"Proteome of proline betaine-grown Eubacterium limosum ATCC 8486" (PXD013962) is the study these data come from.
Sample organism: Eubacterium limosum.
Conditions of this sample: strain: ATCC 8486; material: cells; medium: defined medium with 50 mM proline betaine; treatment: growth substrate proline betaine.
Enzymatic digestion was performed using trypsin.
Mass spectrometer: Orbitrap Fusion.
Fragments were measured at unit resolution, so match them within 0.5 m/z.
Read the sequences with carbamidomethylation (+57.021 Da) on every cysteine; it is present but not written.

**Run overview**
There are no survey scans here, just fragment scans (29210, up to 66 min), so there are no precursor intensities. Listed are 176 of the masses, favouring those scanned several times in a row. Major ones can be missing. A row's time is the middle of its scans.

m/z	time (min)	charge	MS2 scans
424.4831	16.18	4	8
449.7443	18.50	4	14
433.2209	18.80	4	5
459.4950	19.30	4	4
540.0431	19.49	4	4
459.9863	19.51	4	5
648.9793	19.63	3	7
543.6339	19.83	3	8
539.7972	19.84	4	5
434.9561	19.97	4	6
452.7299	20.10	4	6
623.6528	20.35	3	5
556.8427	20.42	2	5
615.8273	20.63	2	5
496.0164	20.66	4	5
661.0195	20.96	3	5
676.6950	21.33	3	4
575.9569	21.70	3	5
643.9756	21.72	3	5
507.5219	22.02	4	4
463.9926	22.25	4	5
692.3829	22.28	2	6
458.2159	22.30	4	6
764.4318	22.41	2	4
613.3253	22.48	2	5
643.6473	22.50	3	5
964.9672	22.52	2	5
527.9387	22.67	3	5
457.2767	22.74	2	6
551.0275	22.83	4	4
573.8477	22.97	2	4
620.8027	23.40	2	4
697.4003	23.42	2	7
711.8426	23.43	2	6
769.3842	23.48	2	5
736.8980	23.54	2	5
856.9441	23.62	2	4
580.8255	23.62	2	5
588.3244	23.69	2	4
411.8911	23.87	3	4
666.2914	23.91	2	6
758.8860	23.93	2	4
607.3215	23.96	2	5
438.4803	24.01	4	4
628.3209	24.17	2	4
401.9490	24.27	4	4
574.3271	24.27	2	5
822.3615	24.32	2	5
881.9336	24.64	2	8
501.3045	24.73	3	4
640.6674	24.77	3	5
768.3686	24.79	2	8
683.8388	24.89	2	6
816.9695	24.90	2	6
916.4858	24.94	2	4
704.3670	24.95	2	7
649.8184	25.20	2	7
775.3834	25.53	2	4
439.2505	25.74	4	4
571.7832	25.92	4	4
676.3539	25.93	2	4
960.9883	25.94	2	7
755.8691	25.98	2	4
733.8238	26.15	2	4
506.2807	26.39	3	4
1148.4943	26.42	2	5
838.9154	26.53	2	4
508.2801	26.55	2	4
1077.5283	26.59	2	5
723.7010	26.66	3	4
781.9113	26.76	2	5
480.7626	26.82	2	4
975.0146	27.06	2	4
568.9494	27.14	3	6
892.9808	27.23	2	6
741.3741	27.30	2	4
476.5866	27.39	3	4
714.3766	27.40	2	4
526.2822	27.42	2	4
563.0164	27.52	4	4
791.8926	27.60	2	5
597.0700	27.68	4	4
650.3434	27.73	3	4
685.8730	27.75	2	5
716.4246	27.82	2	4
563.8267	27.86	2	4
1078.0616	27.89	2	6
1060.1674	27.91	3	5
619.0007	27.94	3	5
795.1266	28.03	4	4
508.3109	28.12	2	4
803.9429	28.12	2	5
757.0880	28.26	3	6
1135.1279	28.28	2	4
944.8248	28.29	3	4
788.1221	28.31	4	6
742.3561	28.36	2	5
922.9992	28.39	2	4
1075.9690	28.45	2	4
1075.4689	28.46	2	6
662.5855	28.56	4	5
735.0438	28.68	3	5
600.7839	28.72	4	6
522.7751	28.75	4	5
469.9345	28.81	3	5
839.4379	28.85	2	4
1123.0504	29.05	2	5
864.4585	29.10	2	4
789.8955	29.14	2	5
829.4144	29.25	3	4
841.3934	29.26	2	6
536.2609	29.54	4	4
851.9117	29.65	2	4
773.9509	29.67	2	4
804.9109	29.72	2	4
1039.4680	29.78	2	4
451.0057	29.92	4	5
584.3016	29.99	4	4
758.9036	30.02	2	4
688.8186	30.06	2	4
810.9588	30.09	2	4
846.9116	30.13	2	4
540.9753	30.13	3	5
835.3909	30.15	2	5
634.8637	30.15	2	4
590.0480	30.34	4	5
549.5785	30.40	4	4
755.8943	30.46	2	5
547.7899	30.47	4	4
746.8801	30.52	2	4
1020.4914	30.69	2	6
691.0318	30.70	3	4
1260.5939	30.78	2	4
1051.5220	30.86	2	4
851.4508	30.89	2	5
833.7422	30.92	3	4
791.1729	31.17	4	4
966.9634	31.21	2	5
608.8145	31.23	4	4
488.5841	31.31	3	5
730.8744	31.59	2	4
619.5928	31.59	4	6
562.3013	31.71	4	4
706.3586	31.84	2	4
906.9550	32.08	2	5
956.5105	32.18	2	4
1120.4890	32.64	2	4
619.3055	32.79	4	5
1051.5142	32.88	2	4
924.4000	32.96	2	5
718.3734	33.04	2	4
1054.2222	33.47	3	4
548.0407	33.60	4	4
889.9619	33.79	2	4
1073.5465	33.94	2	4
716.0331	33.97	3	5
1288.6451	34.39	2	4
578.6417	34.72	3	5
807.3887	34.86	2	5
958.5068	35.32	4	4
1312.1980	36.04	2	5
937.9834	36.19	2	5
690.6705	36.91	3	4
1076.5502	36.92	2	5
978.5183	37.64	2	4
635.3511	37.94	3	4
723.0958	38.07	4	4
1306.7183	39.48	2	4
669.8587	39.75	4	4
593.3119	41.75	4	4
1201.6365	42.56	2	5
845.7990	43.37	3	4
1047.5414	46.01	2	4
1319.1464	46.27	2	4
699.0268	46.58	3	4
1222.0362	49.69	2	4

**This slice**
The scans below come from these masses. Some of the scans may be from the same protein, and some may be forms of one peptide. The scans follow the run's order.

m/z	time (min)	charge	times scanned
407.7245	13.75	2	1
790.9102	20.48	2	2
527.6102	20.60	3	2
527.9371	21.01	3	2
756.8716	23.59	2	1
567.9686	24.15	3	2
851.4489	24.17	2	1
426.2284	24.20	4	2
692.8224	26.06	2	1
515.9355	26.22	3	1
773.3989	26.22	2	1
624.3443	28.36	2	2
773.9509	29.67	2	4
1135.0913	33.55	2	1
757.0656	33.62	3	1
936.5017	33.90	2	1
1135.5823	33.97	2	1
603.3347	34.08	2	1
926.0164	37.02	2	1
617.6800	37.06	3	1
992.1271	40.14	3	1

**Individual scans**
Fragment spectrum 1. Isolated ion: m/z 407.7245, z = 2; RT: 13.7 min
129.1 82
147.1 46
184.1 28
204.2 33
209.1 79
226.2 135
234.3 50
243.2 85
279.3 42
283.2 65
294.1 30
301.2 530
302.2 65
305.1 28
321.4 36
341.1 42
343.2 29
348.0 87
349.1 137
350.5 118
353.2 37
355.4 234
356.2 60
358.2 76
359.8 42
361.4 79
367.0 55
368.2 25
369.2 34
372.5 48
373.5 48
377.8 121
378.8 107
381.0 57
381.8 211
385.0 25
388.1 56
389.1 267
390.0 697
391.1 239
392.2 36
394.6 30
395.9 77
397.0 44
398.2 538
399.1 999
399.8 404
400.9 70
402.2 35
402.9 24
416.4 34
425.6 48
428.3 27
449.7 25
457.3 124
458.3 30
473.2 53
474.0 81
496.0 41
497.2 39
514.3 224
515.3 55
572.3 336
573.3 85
Peaks accounted for:
147.1	y1+
204.2	y2+
301.2	y3+
457.3	y5+
572.3	y6+
243.2	b2+
358.2	b3+
514.3	b5+
129.1	y1-H2O+
226.2	b2-NH3+
341.1	b3-NH3+
399.1	precursor-H2O++
458.3	y5+ isotope
515.3	b5+ isotope
573.3	y6+ isotope
What it could be:
- NKDGVPGK (0.99)
Source protein: Large ribosomal subunit protein uL2 (rplB, A0AAC9W2M6)

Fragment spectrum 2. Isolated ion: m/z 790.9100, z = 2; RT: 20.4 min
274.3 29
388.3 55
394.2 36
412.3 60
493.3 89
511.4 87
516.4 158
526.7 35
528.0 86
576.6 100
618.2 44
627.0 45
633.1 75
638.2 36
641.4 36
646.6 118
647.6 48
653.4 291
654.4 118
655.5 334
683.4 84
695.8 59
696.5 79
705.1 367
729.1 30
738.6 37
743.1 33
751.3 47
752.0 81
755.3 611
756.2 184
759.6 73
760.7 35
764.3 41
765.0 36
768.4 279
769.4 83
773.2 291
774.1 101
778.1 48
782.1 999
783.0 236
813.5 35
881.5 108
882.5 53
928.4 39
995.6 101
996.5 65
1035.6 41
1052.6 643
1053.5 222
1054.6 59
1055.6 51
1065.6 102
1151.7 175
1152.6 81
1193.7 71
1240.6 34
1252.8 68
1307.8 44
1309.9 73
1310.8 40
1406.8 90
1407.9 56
Peaks accounted for:
274.3	y2+
388.3	y3+
516.4	y4+
653.4	y5+
768.4	y6+
881.5	y7+
995.6	y8+
1052.6	y9+
1151.7	y10+
576.6	y10++
1252.8	y11+
627.0	y11++
1309.9	y12+
655.5	y12++
705.1	y13++
755.3	y14++
813.5	b9+
928.4	b10+
1065.6	b11+
1193.7	b12+
1307.8	b13+
1406.8	b14+
1035.6	y9-NH3+
646.6	y12-H2O++
412.3	b5-H2O+
511.4	b6-H2O+
683.4	b8-NH3+
782.1	precursor-H2O++
654.4	y5+ isotope
769.4	y6+ isotope
882.5	y7+ isotope
996.5	y8+ isotope
1053.5	y9+ isotope
1152.6	y10+ isotope
1310.8	y12+ isotope
1407.9	b14+ isotope
What it could be:
- ATVGTVGNLDHQNVR (0.99)
Source protein: Large ribosomal subunit protein uL2 (rplB, A0AAC9W2M6)

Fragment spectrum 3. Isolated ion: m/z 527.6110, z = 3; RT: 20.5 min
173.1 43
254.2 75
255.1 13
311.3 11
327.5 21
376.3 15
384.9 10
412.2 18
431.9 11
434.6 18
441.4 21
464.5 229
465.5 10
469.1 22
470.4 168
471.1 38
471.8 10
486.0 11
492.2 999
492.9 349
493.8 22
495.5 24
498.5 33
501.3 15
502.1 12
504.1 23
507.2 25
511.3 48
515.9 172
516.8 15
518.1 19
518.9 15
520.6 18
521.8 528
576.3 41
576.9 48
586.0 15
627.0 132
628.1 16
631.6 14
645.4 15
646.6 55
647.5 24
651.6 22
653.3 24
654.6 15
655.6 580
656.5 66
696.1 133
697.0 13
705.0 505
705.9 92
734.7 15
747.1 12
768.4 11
The same neutral mass as scan 2, in a different charge state and at about the same time. The peaks in common include that scan's y5+, y10++, y11++, y12++ and y13++.
Peaks accounted for:
653.3	y5+
441.4	y7++
576.3	y10++
627.0	y11++
655.6	y12++
705.0	y13++
470.4	y13+++
504.1	y14+++
173.1	b2+
254.2	b3-H2O+
511.3	b6-H2O+
464.5	y13-H2O+++ or b10++
696.1	y13-H2O++ or y13-NH3++
521.8	precursor-H2O+++
What it could be:
- ATVGTVGNLDHQNVR (0.99)
Source protein: Large ribosomal subunit protein uL2 (rplB, A0AAC9W2M6)

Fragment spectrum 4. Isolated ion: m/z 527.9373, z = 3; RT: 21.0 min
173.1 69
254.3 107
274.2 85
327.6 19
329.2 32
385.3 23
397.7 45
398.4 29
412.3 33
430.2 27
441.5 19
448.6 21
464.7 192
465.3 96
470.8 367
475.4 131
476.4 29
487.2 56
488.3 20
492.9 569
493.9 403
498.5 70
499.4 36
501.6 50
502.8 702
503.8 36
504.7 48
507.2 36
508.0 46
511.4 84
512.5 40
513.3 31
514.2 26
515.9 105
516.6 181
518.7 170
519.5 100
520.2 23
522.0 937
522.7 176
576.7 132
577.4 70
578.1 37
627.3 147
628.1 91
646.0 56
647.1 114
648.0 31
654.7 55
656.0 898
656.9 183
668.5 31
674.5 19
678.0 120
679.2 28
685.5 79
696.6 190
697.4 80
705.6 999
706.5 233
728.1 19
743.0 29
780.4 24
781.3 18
Relative to scan 3, the neutral mass is about 0.98 Da heavier. The peaks in common include scan 3's b2+, y10++, y11++, y12++ and y13+++.
Peaks accounted for:
274.2	y2+
576.7	y10++
627.3	y11++
656.0	y12++
705.6	y13++
470.8	y13+++
173.1	b2+
329.2	b4+
430.2	b5+
464.7	b10++
254.3	b3-H2O+
511.4	b6-H2O+
522.0	precursor-H2O+++
What it could be:
- ATVGTVGNLDHQN(deam)VR (0.65)
- ATVGTVGNLDHQ(deam)NVR (0.20)
- ATVGTVGN(deam)LDHQNVR (0.05)
Positional isomers that this scan does not fully resolve.
Source protein: Large ribosomal subunit protein uL2 (rplB, A0AAC9W2M6)

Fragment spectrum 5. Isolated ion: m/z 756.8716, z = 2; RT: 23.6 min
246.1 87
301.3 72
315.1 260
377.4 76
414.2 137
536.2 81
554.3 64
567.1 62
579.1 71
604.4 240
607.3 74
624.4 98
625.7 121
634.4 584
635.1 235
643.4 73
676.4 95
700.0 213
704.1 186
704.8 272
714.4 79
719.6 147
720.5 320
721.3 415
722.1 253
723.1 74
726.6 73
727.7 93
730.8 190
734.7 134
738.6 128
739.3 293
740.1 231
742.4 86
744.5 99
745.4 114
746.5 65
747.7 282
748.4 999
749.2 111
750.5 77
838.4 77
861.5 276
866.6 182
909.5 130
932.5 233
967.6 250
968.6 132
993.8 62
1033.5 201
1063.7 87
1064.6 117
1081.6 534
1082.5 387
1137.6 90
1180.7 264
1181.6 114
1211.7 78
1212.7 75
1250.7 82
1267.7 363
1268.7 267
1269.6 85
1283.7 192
Peaks accounted for:
604.4	y5+
719.6	y6+
866.6	y7+
967.6	y8+
1081.6	y9+
1180.7	y10+
1267.7	y11+
634.4	y11++
700.0	y12++
246.1	b2+
909.5	b8+
1137.6	b10+
1064.6	y9-NH3+
1250.7	y11-NH3+
315.1	b3-H2O+
414.2	b4-H2O+
968.6	y8+ isotope
1082.5	y9+ isotope
1181.6	y10+ isotope
1268.7	y11+ isotope
What it could be:
- NMSVNTFDEVTKK (0.99)
Source protein: Large ribosomal subunit protein uL2 (rplB, A0AAC9W2M6)

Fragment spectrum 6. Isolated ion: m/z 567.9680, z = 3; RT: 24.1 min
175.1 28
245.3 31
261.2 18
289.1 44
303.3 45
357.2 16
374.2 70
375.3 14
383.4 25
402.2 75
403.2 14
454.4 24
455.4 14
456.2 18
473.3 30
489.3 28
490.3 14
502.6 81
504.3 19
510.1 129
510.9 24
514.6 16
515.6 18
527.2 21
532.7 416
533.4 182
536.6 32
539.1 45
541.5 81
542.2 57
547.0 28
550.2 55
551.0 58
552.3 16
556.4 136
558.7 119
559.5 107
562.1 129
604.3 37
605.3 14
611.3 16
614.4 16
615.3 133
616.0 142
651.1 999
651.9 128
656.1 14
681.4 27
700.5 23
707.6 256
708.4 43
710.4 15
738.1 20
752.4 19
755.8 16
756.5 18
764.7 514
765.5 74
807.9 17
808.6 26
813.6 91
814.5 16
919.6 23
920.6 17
Peaks accounted for:
303.3	y2+
489.3	y4+
245.3	y4++
604.3	y5+
502.6	y8++
558.7	y9++
615.3	y10++
651.1	y11++
707.6	y12++
289.1	b3+
402.2	b4+
473.3	b5+
700.5	b13++
681.4	b7-H2O+
374.2	a4+
510.1	y13+++ or b14+++
764.7	y13++ or b14++
562.1	precursor-H2O+++
403.2	b4+ isotope
605.3	y5+ isotope
What it could be:
- SSNIALIHYVDGEKR (0.99)
Source protein: Large ribosomal subunit protein uL2 (rplB, A0AAC9W2M6)

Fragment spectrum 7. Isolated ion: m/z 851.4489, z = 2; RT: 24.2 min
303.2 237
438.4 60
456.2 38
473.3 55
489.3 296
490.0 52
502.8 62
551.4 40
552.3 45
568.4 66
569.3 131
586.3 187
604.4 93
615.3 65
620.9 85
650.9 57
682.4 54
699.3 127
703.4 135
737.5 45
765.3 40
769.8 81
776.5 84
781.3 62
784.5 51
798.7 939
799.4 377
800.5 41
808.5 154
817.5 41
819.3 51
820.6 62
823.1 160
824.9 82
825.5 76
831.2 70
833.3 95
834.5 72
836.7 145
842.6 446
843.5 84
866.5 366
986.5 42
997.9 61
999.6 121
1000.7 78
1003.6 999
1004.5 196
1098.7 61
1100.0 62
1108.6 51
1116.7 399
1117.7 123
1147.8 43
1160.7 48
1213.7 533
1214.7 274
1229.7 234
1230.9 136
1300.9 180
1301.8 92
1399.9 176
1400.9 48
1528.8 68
The same neutral mass as scan 6, in a different charge state and at about the same time. The peaks in common include that scan's b5+, y2+, y4+, y5+, y10++ and y11++.
Peaks accounted for:
303.2	y2+
489.3	y4+
604.4	y5+
703.4	y6+
866.5	y7+
1003.6	y8+
1116.7	y9+
1229.7	y10+
615.3	y10++
1300.9	y11+
650.9	y11++
473.3	b5+
586.3	b6+
999.6	b9+
1098.7	b10+
1213.7	b11+
1399.9	b13+
986.5	y8-NH3+
456.2	b5-NH3+
568.4	b6-H2O+
569.3	b6-NH3+
682.4	b7-NH3+
842.6	precursor-H2O++
1000.7	b9+ isotope
1004.5	y8+ isotope
1117.7	y9+ isotope
1214.7	b11+ isotope
1230.9	y10+ isotope
1301.8	y11+ isotope
1400.9	b13+ isotope
What it could be:
- SSNIALIHYVDGEKR (0.99)
Source protein: Large ribosomal subunit protein uL2 (rplB, A0AAC9W2M6)

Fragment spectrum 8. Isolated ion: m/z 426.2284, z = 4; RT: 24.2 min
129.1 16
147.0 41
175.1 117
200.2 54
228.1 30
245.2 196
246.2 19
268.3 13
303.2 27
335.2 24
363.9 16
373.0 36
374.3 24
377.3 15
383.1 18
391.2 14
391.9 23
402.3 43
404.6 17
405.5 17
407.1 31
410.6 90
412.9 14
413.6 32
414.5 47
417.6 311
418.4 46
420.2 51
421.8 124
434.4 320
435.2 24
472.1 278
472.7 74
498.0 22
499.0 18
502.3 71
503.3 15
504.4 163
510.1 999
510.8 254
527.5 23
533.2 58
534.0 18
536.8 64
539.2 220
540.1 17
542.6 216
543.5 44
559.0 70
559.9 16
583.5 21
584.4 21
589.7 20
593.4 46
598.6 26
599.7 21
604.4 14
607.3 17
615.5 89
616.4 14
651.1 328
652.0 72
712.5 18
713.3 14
Same neutral mass as scan 7, in a different charge state and at about the same time. Shared peaks include scan 7's y2+, y10++ and y11++.
Peaks accounted for:
303.2	y2+
245.2	y4++
502.3	y8++
615.5	y10++
651.1	y11++
539.2	y14+++
402.3	b4+
147.0	a2+
175.1	y1+ or b2+
410.6	y10+++ or b8-NH3++
472.1	y12+++ or y4-NH3+
510.1	y13+++ or b14+++
421.8	precursor-H2O++++
What it could be:
- SSNIALIHYVDGEKR (0.99)
Source protein: Large ribosomal subunit protein uL2 (rplB, A0AAC9W2M6)

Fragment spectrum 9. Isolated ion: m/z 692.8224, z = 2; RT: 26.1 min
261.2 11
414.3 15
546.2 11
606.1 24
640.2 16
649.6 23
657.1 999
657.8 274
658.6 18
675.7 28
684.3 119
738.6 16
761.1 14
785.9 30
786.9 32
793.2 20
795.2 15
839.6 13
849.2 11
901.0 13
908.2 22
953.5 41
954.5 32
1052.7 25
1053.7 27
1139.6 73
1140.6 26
Against scan 5, the neutral mass is about 128.10 Da lighter. Shifted by that mass: scan 5's y9+ to 953.5 (y8+ here), y10+ to 1052.7 (y9+ here), y11+ to 1139.6 (y10+ here).
Peaks accounted for:
953.5	y8+
1052.7	y9+
1139.6	y10+
414.3	b4-H2O+
1140.6	y10+ isotope
What it could be:
- NMSVNTFDEVTK (0.90)
Source protein: Large ribosomal subunit protein uL2 (rplB, A0AAC9W2M6)

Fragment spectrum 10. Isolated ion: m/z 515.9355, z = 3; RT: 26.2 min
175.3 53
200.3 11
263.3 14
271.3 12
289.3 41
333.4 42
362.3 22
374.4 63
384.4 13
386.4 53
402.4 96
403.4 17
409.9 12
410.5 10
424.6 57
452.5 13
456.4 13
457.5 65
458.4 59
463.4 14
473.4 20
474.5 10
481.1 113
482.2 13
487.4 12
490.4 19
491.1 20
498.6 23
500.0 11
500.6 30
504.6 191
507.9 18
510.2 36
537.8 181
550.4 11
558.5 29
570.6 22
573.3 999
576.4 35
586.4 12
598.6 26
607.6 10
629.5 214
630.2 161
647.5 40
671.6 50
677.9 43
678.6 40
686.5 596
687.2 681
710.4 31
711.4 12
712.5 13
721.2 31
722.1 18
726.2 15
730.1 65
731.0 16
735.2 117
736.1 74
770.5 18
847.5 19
Relative to scan 6, this peptide measures about 156.10 Da lighter. Recurring here: scan 6's b3+, b4+ and b5+. Shifted by that mass, divided by the ion's charge: scan 6's y4+ to 333.4 (y3+ here), y8++ to 424.6 (y7++ here), y9++ to 481.1 (y8++ here), y10++ to 537.8 (y9++ here), y11++ to 573.3 (y10++ here).
Peaks accounted for:
333.4	y3+
710.4	y6+
424.6	y7++
481.1	y8++
537.8	y9++
573.3	y10++
629.5	y11++
686.5	y12++
730.1	y13++
175.3	b2+
289.3	b3+
402.4	b4+
473.4	b5+
500.6	b9++
510.2	precursor-H2O+++
403.4	b4+ isotope
711.4	y6+ isotope
What it could be:
- SSNIALIHYVDGEK (0.99)
Source protein: Large ribosomal subunit protein uL2 (rplB, A0AAC9W2M6)

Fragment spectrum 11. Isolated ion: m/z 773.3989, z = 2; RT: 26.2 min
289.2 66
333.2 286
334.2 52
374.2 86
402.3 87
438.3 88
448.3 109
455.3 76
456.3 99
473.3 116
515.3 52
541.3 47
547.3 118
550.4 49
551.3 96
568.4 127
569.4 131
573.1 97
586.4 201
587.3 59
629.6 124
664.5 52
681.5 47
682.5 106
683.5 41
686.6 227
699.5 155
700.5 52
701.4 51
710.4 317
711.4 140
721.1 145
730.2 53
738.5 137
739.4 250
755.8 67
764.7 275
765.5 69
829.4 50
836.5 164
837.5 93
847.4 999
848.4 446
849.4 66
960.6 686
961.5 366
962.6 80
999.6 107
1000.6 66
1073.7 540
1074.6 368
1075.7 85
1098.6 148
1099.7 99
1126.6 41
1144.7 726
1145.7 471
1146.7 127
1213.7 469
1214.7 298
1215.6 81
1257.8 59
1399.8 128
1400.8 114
Same neutral mass as scan 10, in a different charge state and at about the same time. Shared peaks include scan 10's b4+, b5+, y3+, y6+, y10++, y11++, y12++ and y13++.
Peaks accounted for:
333.2	y3+
448.3	y4+
547.3	y5+
710.4	y6+
847.4	y7+
960.6	y8+
1073.7	y9+
1144.7	y10+
573.1	y10++
1257.8	y11+
629.6	y11++
686.6	y12++
730.2	y13++
289.2	b3+
402.3	b4+
473.3	b5+
586.4	b6+
699.5	b7+
836.5	b8+
999.6	b9+
1098.6	b10+
1213.7	b11+
1399.8	b13+
829.4	y7-H2O+
1126.6	y10-H2O+
721.1	y13-H2O++
455.3	b5-H2O+
456.3	b5-NH3+
568.4	b6-H2O+
569.4	b6-NH3+
681.5	b7-H2O+
682.5	b7-NH3+
374.2	a4+
764.7	precursor-H2O++
587.3	b6+ isotope
683.5	b7-NH3+ isotope
700.5	b7+ isotope
711.4	y6+ isotope
837.5	b8+ isotope
848.4	y7+ isotope
961.5	y8+ isotope
1000.6	b9+ isotope
1074.6	y9+ isotope
1099.7	b10+ isotope
1145.7	y10+ isotope
1214.7	b11+ isotope
1400.8	b13+ isotope
What it could be:
- SSNIALIHYVDGEK (0.99)
Source protein: Large ribosomal subunit protein uL2 (rplB, A0AAC9W2M6)

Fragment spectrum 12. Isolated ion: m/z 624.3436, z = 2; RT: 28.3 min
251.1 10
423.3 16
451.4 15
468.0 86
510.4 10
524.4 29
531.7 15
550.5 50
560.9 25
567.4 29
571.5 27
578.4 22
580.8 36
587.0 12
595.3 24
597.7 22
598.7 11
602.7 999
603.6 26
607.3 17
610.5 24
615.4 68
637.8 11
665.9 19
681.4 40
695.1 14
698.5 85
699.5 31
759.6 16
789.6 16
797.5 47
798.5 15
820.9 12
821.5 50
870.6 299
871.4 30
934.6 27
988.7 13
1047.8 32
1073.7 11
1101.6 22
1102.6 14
Peaks accounted for:
510.4	y4+
567.4	y5+
698.5	y6+
934.6	y8+
468.0	y8++
1047.8	y9+
524.4	y9++
1101.6	b10+
615.4	precursor-H2O++
699.5	y6+ isotope
1102.6	b10+ isotope
What it could be:
- SLLHVMGSYIK (0.99)
Source protein: Transcriptional regulator (B2M23_15655, A0AAC9QWH3)

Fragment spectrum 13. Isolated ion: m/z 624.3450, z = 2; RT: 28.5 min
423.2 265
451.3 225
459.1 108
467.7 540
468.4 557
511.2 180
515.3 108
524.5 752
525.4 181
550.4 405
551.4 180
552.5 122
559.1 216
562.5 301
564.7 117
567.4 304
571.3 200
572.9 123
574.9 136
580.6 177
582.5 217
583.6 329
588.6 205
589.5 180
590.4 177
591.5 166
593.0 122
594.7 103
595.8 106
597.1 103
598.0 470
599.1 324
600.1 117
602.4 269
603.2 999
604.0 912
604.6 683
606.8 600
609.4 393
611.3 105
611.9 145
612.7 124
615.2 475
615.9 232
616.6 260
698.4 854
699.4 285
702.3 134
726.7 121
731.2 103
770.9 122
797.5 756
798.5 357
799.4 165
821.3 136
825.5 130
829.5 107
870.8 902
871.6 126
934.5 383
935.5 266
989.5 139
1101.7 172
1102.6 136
Same precursor as scan 12 and at about the same time. Recurring here: scan 12's b10+, y5+, y6+, y8+, y8++ and y9++.
Peaks accounted for:
423.2	y3+
567.4	y5+
698.4	y6+
797.5	y7+
934.5	y8+
467.7	y8++
524.5	y9++
451.3	b4+
550.4	b5+
825.5	b8+
1101.7	b10+
615.2	precursor-H2O++
551.4	b5+ isotope
699.4	y6+ isotope
798.5	y7+ isotope
935.5	y8+ isotope
1102.6	b10+ isotope
What it could be:
- SLLHVMGSYIK (0.99)
Source protein: Transcriptional regulator (B2M23_15655, A0AAC9QWH3)

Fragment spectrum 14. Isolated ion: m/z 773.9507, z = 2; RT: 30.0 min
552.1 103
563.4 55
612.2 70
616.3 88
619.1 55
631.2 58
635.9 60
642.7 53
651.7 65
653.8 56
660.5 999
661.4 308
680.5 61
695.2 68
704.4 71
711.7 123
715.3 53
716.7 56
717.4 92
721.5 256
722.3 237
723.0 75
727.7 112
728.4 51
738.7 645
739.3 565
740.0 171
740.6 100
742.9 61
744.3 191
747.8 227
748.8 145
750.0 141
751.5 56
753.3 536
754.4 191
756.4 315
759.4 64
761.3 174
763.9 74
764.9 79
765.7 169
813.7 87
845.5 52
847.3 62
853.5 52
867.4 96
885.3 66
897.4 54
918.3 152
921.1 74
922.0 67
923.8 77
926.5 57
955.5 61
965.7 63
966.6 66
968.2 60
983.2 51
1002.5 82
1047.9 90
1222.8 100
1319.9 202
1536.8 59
Peaks accounted for:
616.3	y5+
753.3	y6+
965.7	y8+
1222.8	y11+
1319.9	y12+
660.5	y12++
717.4	y13++
754.4	y6+ isotope
What it could be:
- NIPVGTLVHNIELK (0.99)
Source protein: Large ribosomal subunit protein uL2 (rplB, A0AAC9W2M6)

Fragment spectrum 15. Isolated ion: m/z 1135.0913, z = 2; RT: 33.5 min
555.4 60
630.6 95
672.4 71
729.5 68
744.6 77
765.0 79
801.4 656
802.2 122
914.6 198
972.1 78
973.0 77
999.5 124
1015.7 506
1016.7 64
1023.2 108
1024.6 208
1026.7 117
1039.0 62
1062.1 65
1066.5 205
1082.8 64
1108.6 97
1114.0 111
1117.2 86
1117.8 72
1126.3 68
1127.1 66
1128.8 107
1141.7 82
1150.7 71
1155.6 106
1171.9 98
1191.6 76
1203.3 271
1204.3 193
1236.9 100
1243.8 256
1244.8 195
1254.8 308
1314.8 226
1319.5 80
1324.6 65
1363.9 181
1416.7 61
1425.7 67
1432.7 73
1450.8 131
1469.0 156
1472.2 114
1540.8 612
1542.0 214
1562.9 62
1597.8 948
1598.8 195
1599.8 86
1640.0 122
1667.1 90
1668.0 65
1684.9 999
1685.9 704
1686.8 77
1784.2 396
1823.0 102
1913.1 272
Peaks accounted for:
630.6	y5+
744.6	y6+
801.4	y7+
914.6	y8+
1015.7	y9+
1128.8	y10+
1243.8	y11+
1314.8	y12+
1540.8	y14+
1597.8	y15+
1684.9	y16+
1784.2	y17+
999.5	y19++
672.4	b7+
729.5	b8+
1026.7	b11+
1141.7	b12+
1254.8	b13+
1469.0	b15+
1640.0	b17+
1913.1	b19+
1425.7	y13-H2O+
1667.1	y16-H2O+
1236.9	b13-H2O+
1450.8	b15-H2O+
1126.3	precursor-H2O++
1016.7	y9+ isotope
1244.8	y11+ isotope
1542.0	y14+ isotope
1598.8	y15+ isotope
1685.9	y16+ isotope
What it could be:
- VGDTIVSGPEADITIGNCLPLK (0.99)
Source protein: Large ribosomal subunit protein uL2 (rplB, A0AAC9W2M6)

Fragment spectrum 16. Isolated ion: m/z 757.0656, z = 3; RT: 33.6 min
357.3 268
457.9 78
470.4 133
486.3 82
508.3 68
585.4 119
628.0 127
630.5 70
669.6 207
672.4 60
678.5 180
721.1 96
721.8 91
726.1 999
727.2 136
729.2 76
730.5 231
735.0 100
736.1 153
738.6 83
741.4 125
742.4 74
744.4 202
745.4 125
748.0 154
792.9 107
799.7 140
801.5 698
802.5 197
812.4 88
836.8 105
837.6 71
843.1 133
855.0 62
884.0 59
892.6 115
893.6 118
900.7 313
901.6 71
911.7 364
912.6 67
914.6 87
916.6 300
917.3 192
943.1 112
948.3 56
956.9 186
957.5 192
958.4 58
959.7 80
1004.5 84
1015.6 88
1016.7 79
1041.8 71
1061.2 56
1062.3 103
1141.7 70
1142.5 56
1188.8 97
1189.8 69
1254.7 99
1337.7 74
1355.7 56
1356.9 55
Same neutral mass as scan 15, at another charge and at about the same time. Shared peaks include scan 15's b7+, b12+, b13+, y5+, y6+, y7+, y8+ and y9+.
Peaks accounted for:
357.3	y3+
470.4	y4+
630.5	y5+
744.4	y6+
801.5	y7+
914.6	y8+
457.9	y8++
1015.6	y9+
508.3	y9++
799.7	y15++
843.1	y16++
892.6	y17++
486.3	b5+
585.4	b6+
672.4	b7+
1141.7	b12+
1254.7	b13+
628.0	b13++
1355.7	b14+
678.5	b14++
735.0	b15++
900.7	b18++
956.9	b19++
1062.3	b21++
1337.7	b14-H2O+
669.6	b14-H2O++
726.1	b15-H2O++
745.4	y6+ isotope
802.5	y7+ isotope
1142.5	b12+ isotope
What it could be:
- VGDTIVSGPEADITIGNCLPLK (0.99)
Source protein: Large ribosomal subunit protein uL2 (rplB, A0AAC9W2M6)

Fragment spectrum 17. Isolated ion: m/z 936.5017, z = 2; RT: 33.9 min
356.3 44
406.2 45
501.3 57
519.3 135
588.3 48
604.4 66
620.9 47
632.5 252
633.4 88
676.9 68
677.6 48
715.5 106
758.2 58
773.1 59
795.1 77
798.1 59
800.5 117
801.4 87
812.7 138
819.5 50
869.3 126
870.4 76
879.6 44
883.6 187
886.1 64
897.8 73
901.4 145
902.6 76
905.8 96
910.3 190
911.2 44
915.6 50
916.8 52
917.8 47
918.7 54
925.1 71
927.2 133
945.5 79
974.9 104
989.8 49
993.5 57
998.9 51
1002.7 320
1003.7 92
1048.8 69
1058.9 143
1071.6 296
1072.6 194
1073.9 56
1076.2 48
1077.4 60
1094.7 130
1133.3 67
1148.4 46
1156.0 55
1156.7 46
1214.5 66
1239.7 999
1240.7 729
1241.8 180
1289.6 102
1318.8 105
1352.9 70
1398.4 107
Peaks accounted for:
1071.6	y10+
1239.7	y12+
1352.9	y13+
676.9	y13++
798.1	y15++
519.3	b4+
632.5	b5+
800.5	b7+
501.3	b4-H2O+
604.4	a5+
927.2	precursor-H2O++
633.4	b5+ isotope
1072.6	y10+ isotope
1240.7	y12+ isotope
What it could be:
- IYLELPAPGQVDITADR picked at isotope +1 (0.75)
- something unlisted (0.25)
Source protein: Ferredoxin (B2M23_16880, A0AAC9QXP8), if the peptide is right

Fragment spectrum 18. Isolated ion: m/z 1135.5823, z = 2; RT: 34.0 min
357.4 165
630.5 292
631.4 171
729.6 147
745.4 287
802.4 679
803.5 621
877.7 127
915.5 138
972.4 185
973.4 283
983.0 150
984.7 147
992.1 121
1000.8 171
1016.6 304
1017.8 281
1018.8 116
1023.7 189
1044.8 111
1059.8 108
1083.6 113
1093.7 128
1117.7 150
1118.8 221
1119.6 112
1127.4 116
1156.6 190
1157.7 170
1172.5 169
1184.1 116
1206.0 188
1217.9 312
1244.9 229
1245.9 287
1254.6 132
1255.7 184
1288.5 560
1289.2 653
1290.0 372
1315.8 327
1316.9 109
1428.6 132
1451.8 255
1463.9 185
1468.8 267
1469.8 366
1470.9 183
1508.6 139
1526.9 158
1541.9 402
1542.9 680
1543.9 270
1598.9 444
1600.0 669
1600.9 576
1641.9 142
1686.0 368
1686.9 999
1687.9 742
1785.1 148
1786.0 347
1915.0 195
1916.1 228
Against scan 16, this peptide measures about 0.98 Da heavier. Shared peaks include that scan's b13+, y3+ and y5+.
Peaks accounted for:
357.4	y3+
630.5	y5+
745.4	y6+
802.4	y7+
915.5	y8+
1016.6	y9+
1244.9	y11+
1315.8	y12+
1541.9	y14+
1598.9	y15+
1686.0	y16+
1785.1	y17+
729.6	b8+
1254.6	b13+
1468.8	b15+
1316.9	y12+ isotope
What it could be:
- VGDTIVSGPEADITIGN(deam)CLPLK (0.95)
Source protein: Large ribosomal subunit protein uL2 (rplB, A0AAC9W2M6)

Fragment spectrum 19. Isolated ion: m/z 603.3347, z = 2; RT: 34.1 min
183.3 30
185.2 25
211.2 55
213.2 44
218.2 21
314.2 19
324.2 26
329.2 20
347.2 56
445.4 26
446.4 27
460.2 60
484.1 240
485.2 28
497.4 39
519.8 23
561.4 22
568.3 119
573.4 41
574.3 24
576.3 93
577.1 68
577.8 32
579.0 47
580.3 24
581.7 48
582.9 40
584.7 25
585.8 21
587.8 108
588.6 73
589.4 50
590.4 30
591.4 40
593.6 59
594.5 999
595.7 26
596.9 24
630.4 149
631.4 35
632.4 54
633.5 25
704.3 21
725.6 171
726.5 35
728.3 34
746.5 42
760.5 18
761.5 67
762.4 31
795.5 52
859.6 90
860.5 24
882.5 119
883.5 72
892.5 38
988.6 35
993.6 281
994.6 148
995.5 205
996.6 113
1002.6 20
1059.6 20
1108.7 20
Peaks accounted for:
218.2	y2+
347.2	y3+
460.2	y4+
573.4	y5+
630.4	y6+
761.5	y7+
892.5	y8+
993.6	y9+
497.4	y9++
213.2	b2+
314.2	b3+
445.4	b4+
576.3	b5+
746.5	b7+
859.6	b8+
988.6	b9+
1059.6	b10+
329.2	y3-H2O+
185.2	a2+
594.5	precursor-H2O++
631.4	y6+ isotope
762.4	y7+ isotope
860.5	b8+ isotope
994.6	y9+ isotope
What it could be:
- VLTMMGILEAK (0.99)
Source protein: Transcriptional regulator (B2M23_15655, A0AAC9QWH3)

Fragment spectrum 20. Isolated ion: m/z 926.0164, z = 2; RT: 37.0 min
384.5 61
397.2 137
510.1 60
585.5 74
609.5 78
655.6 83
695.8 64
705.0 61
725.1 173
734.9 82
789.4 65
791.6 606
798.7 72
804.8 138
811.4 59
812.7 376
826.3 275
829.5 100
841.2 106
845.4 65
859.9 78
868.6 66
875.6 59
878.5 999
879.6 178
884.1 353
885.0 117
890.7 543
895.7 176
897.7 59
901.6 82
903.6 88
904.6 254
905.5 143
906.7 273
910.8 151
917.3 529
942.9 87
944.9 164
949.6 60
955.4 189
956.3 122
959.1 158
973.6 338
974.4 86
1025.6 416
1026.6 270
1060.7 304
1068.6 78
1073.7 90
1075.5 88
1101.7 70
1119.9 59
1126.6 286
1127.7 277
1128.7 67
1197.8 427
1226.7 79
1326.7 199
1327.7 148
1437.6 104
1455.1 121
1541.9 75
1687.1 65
Peaks accounted for:
397.2	y3+
510.1	y4+
791.6	y7+
878.5	y8+
1025.6	y9+
1126.6	y10+
1197.8	y11+
1326.7	y12+
812.7	y15++
826.3	b8+
973.6	b9+
1060.7	b10+
1455.1	b14+
1541.9	b15+
1687.1	b16-H2O+
917.3	precursor-H2O++
879.6	y8+ isotope
1026.6	y9+ isotope
1327.7	y12+ isotope
What it could be:
- LLQGLEATFSPLALSYK (0.99)
Source protein: Ferredoxin (B2M23_16880, A0AAC9QXP8)

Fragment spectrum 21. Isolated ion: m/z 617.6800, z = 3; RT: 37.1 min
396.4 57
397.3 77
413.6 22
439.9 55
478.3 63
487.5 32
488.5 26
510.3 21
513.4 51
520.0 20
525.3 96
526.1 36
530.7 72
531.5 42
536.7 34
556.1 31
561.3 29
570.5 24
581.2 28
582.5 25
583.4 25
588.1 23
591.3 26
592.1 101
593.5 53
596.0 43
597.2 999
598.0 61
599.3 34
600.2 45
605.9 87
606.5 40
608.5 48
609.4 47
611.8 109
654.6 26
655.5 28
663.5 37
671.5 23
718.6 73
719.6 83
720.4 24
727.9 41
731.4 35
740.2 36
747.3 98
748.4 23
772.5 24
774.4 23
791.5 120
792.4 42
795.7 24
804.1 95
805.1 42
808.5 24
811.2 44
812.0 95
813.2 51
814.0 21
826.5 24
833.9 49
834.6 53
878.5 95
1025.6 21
Same neutral mass as scan 20, in a different charge state and at about the same time. Recurring here: scan 20's b8+, y3+, y4+, y7+, y8+ and y9+.
Peaks accounted for:
397.3	y3+
510.3	y4+
791.5	y7+
878.5	y8+
1025.6	y9+
525.3	b5+
826.5	b8+
804.1	y15-H2O++
611.8	precursor-H2O+++
792.4	y7+ isotope
What it could be:
- LLQGLEATFSPLALSYK (0.99)
Source protein: Ferredoxin (B2M23_16880, A0AAC9QXP8)

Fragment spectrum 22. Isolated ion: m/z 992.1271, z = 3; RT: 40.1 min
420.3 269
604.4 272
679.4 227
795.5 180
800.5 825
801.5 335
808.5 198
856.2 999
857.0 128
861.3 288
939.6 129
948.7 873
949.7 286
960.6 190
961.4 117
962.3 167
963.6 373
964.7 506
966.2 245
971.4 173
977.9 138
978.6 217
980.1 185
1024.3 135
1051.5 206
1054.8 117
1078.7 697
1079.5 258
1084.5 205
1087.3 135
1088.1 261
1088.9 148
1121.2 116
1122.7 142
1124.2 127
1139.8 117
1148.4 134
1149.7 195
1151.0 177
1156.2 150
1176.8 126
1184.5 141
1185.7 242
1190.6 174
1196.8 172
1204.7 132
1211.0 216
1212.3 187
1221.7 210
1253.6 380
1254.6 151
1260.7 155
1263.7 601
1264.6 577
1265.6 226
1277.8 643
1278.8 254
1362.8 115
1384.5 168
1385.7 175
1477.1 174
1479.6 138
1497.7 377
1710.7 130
Peaks accounted for: none made
What it could be: not identified

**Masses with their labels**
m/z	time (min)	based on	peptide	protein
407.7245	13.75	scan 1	NKDGVPGK	rplB
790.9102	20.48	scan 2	ATVGTVGNLDHQNVR	rplB
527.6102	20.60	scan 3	ATVGTVGNLDHQNVR	rplB
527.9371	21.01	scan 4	ATVGTVGNLDHQN(deam)VR (site uncertain)	rplB
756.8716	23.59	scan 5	NMSVNTFDEVTKK	rplB
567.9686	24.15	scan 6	SSNIALIHYVDGEKR	rplB
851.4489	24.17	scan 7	SSNIALIHYVDGEKR	rplB
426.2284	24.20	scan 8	SSNIALIHYVDGEKR	rplB
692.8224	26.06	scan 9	NMSVNTFDEVTK	rplB
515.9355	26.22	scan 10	SSNIALIHYVDGEK	rplB
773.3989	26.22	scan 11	SSNIALIHYVDGEK	rplB
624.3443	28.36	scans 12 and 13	SLLHVMGSYIK	Transcriptional regulator (A0AAC9QWH3)
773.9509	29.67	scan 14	NIPVGTLVHNIELK	rplB
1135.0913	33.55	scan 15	VGDTIVSGPEADITIGNCLPLK	rplB
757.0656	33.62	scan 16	VGDTIVSGPEADITIGNCLPLK	rplB
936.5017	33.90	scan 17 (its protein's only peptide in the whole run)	IYLELPAPGQVDITADR picked at isotope +1 (uncertain)	Ferredoxin (A0AAC9QXP8), if the peptide is right (rests on one peptide)
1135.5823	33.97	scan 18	VGDTIVSGPEADITIGN(deam)CLPLK	rplB
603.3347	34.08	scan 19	VLTMMGILEAK	Transcriptional regulator (A0AAC9QWH3)
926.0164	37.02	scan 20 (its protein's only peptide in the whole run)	LLQGLEATFSPLALSYK	Ferredoxin (A0AAC9QXP8) (rests on one peptide)
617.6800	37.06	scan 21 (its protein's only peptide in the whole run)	LLQGLEATFSPLALSYK	Ferredoxin (A0AAC9QXP8) (rests on one peptide)
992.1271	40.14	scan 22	unknown	-

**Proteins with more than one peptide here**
- Scans 1, 2, 3, 4, 5, 6, 7, 8, 9, 10, 11, 14, 15, 16 and 18: 8 peptides of Large ribosomal subunit protein uL2 (rplB, A0AAC9W2M6). These scans cover residues 15-27, 70-77, 88-102, 112-147 and 190-204 of its 277 residues.
- Scans 12, 13 and 19: 2 peptides of Transcriptional regulator (B2M23_15655, A0AAC9QWH3). These scans cover residues 42-52 and 63-73 of its 215 residues.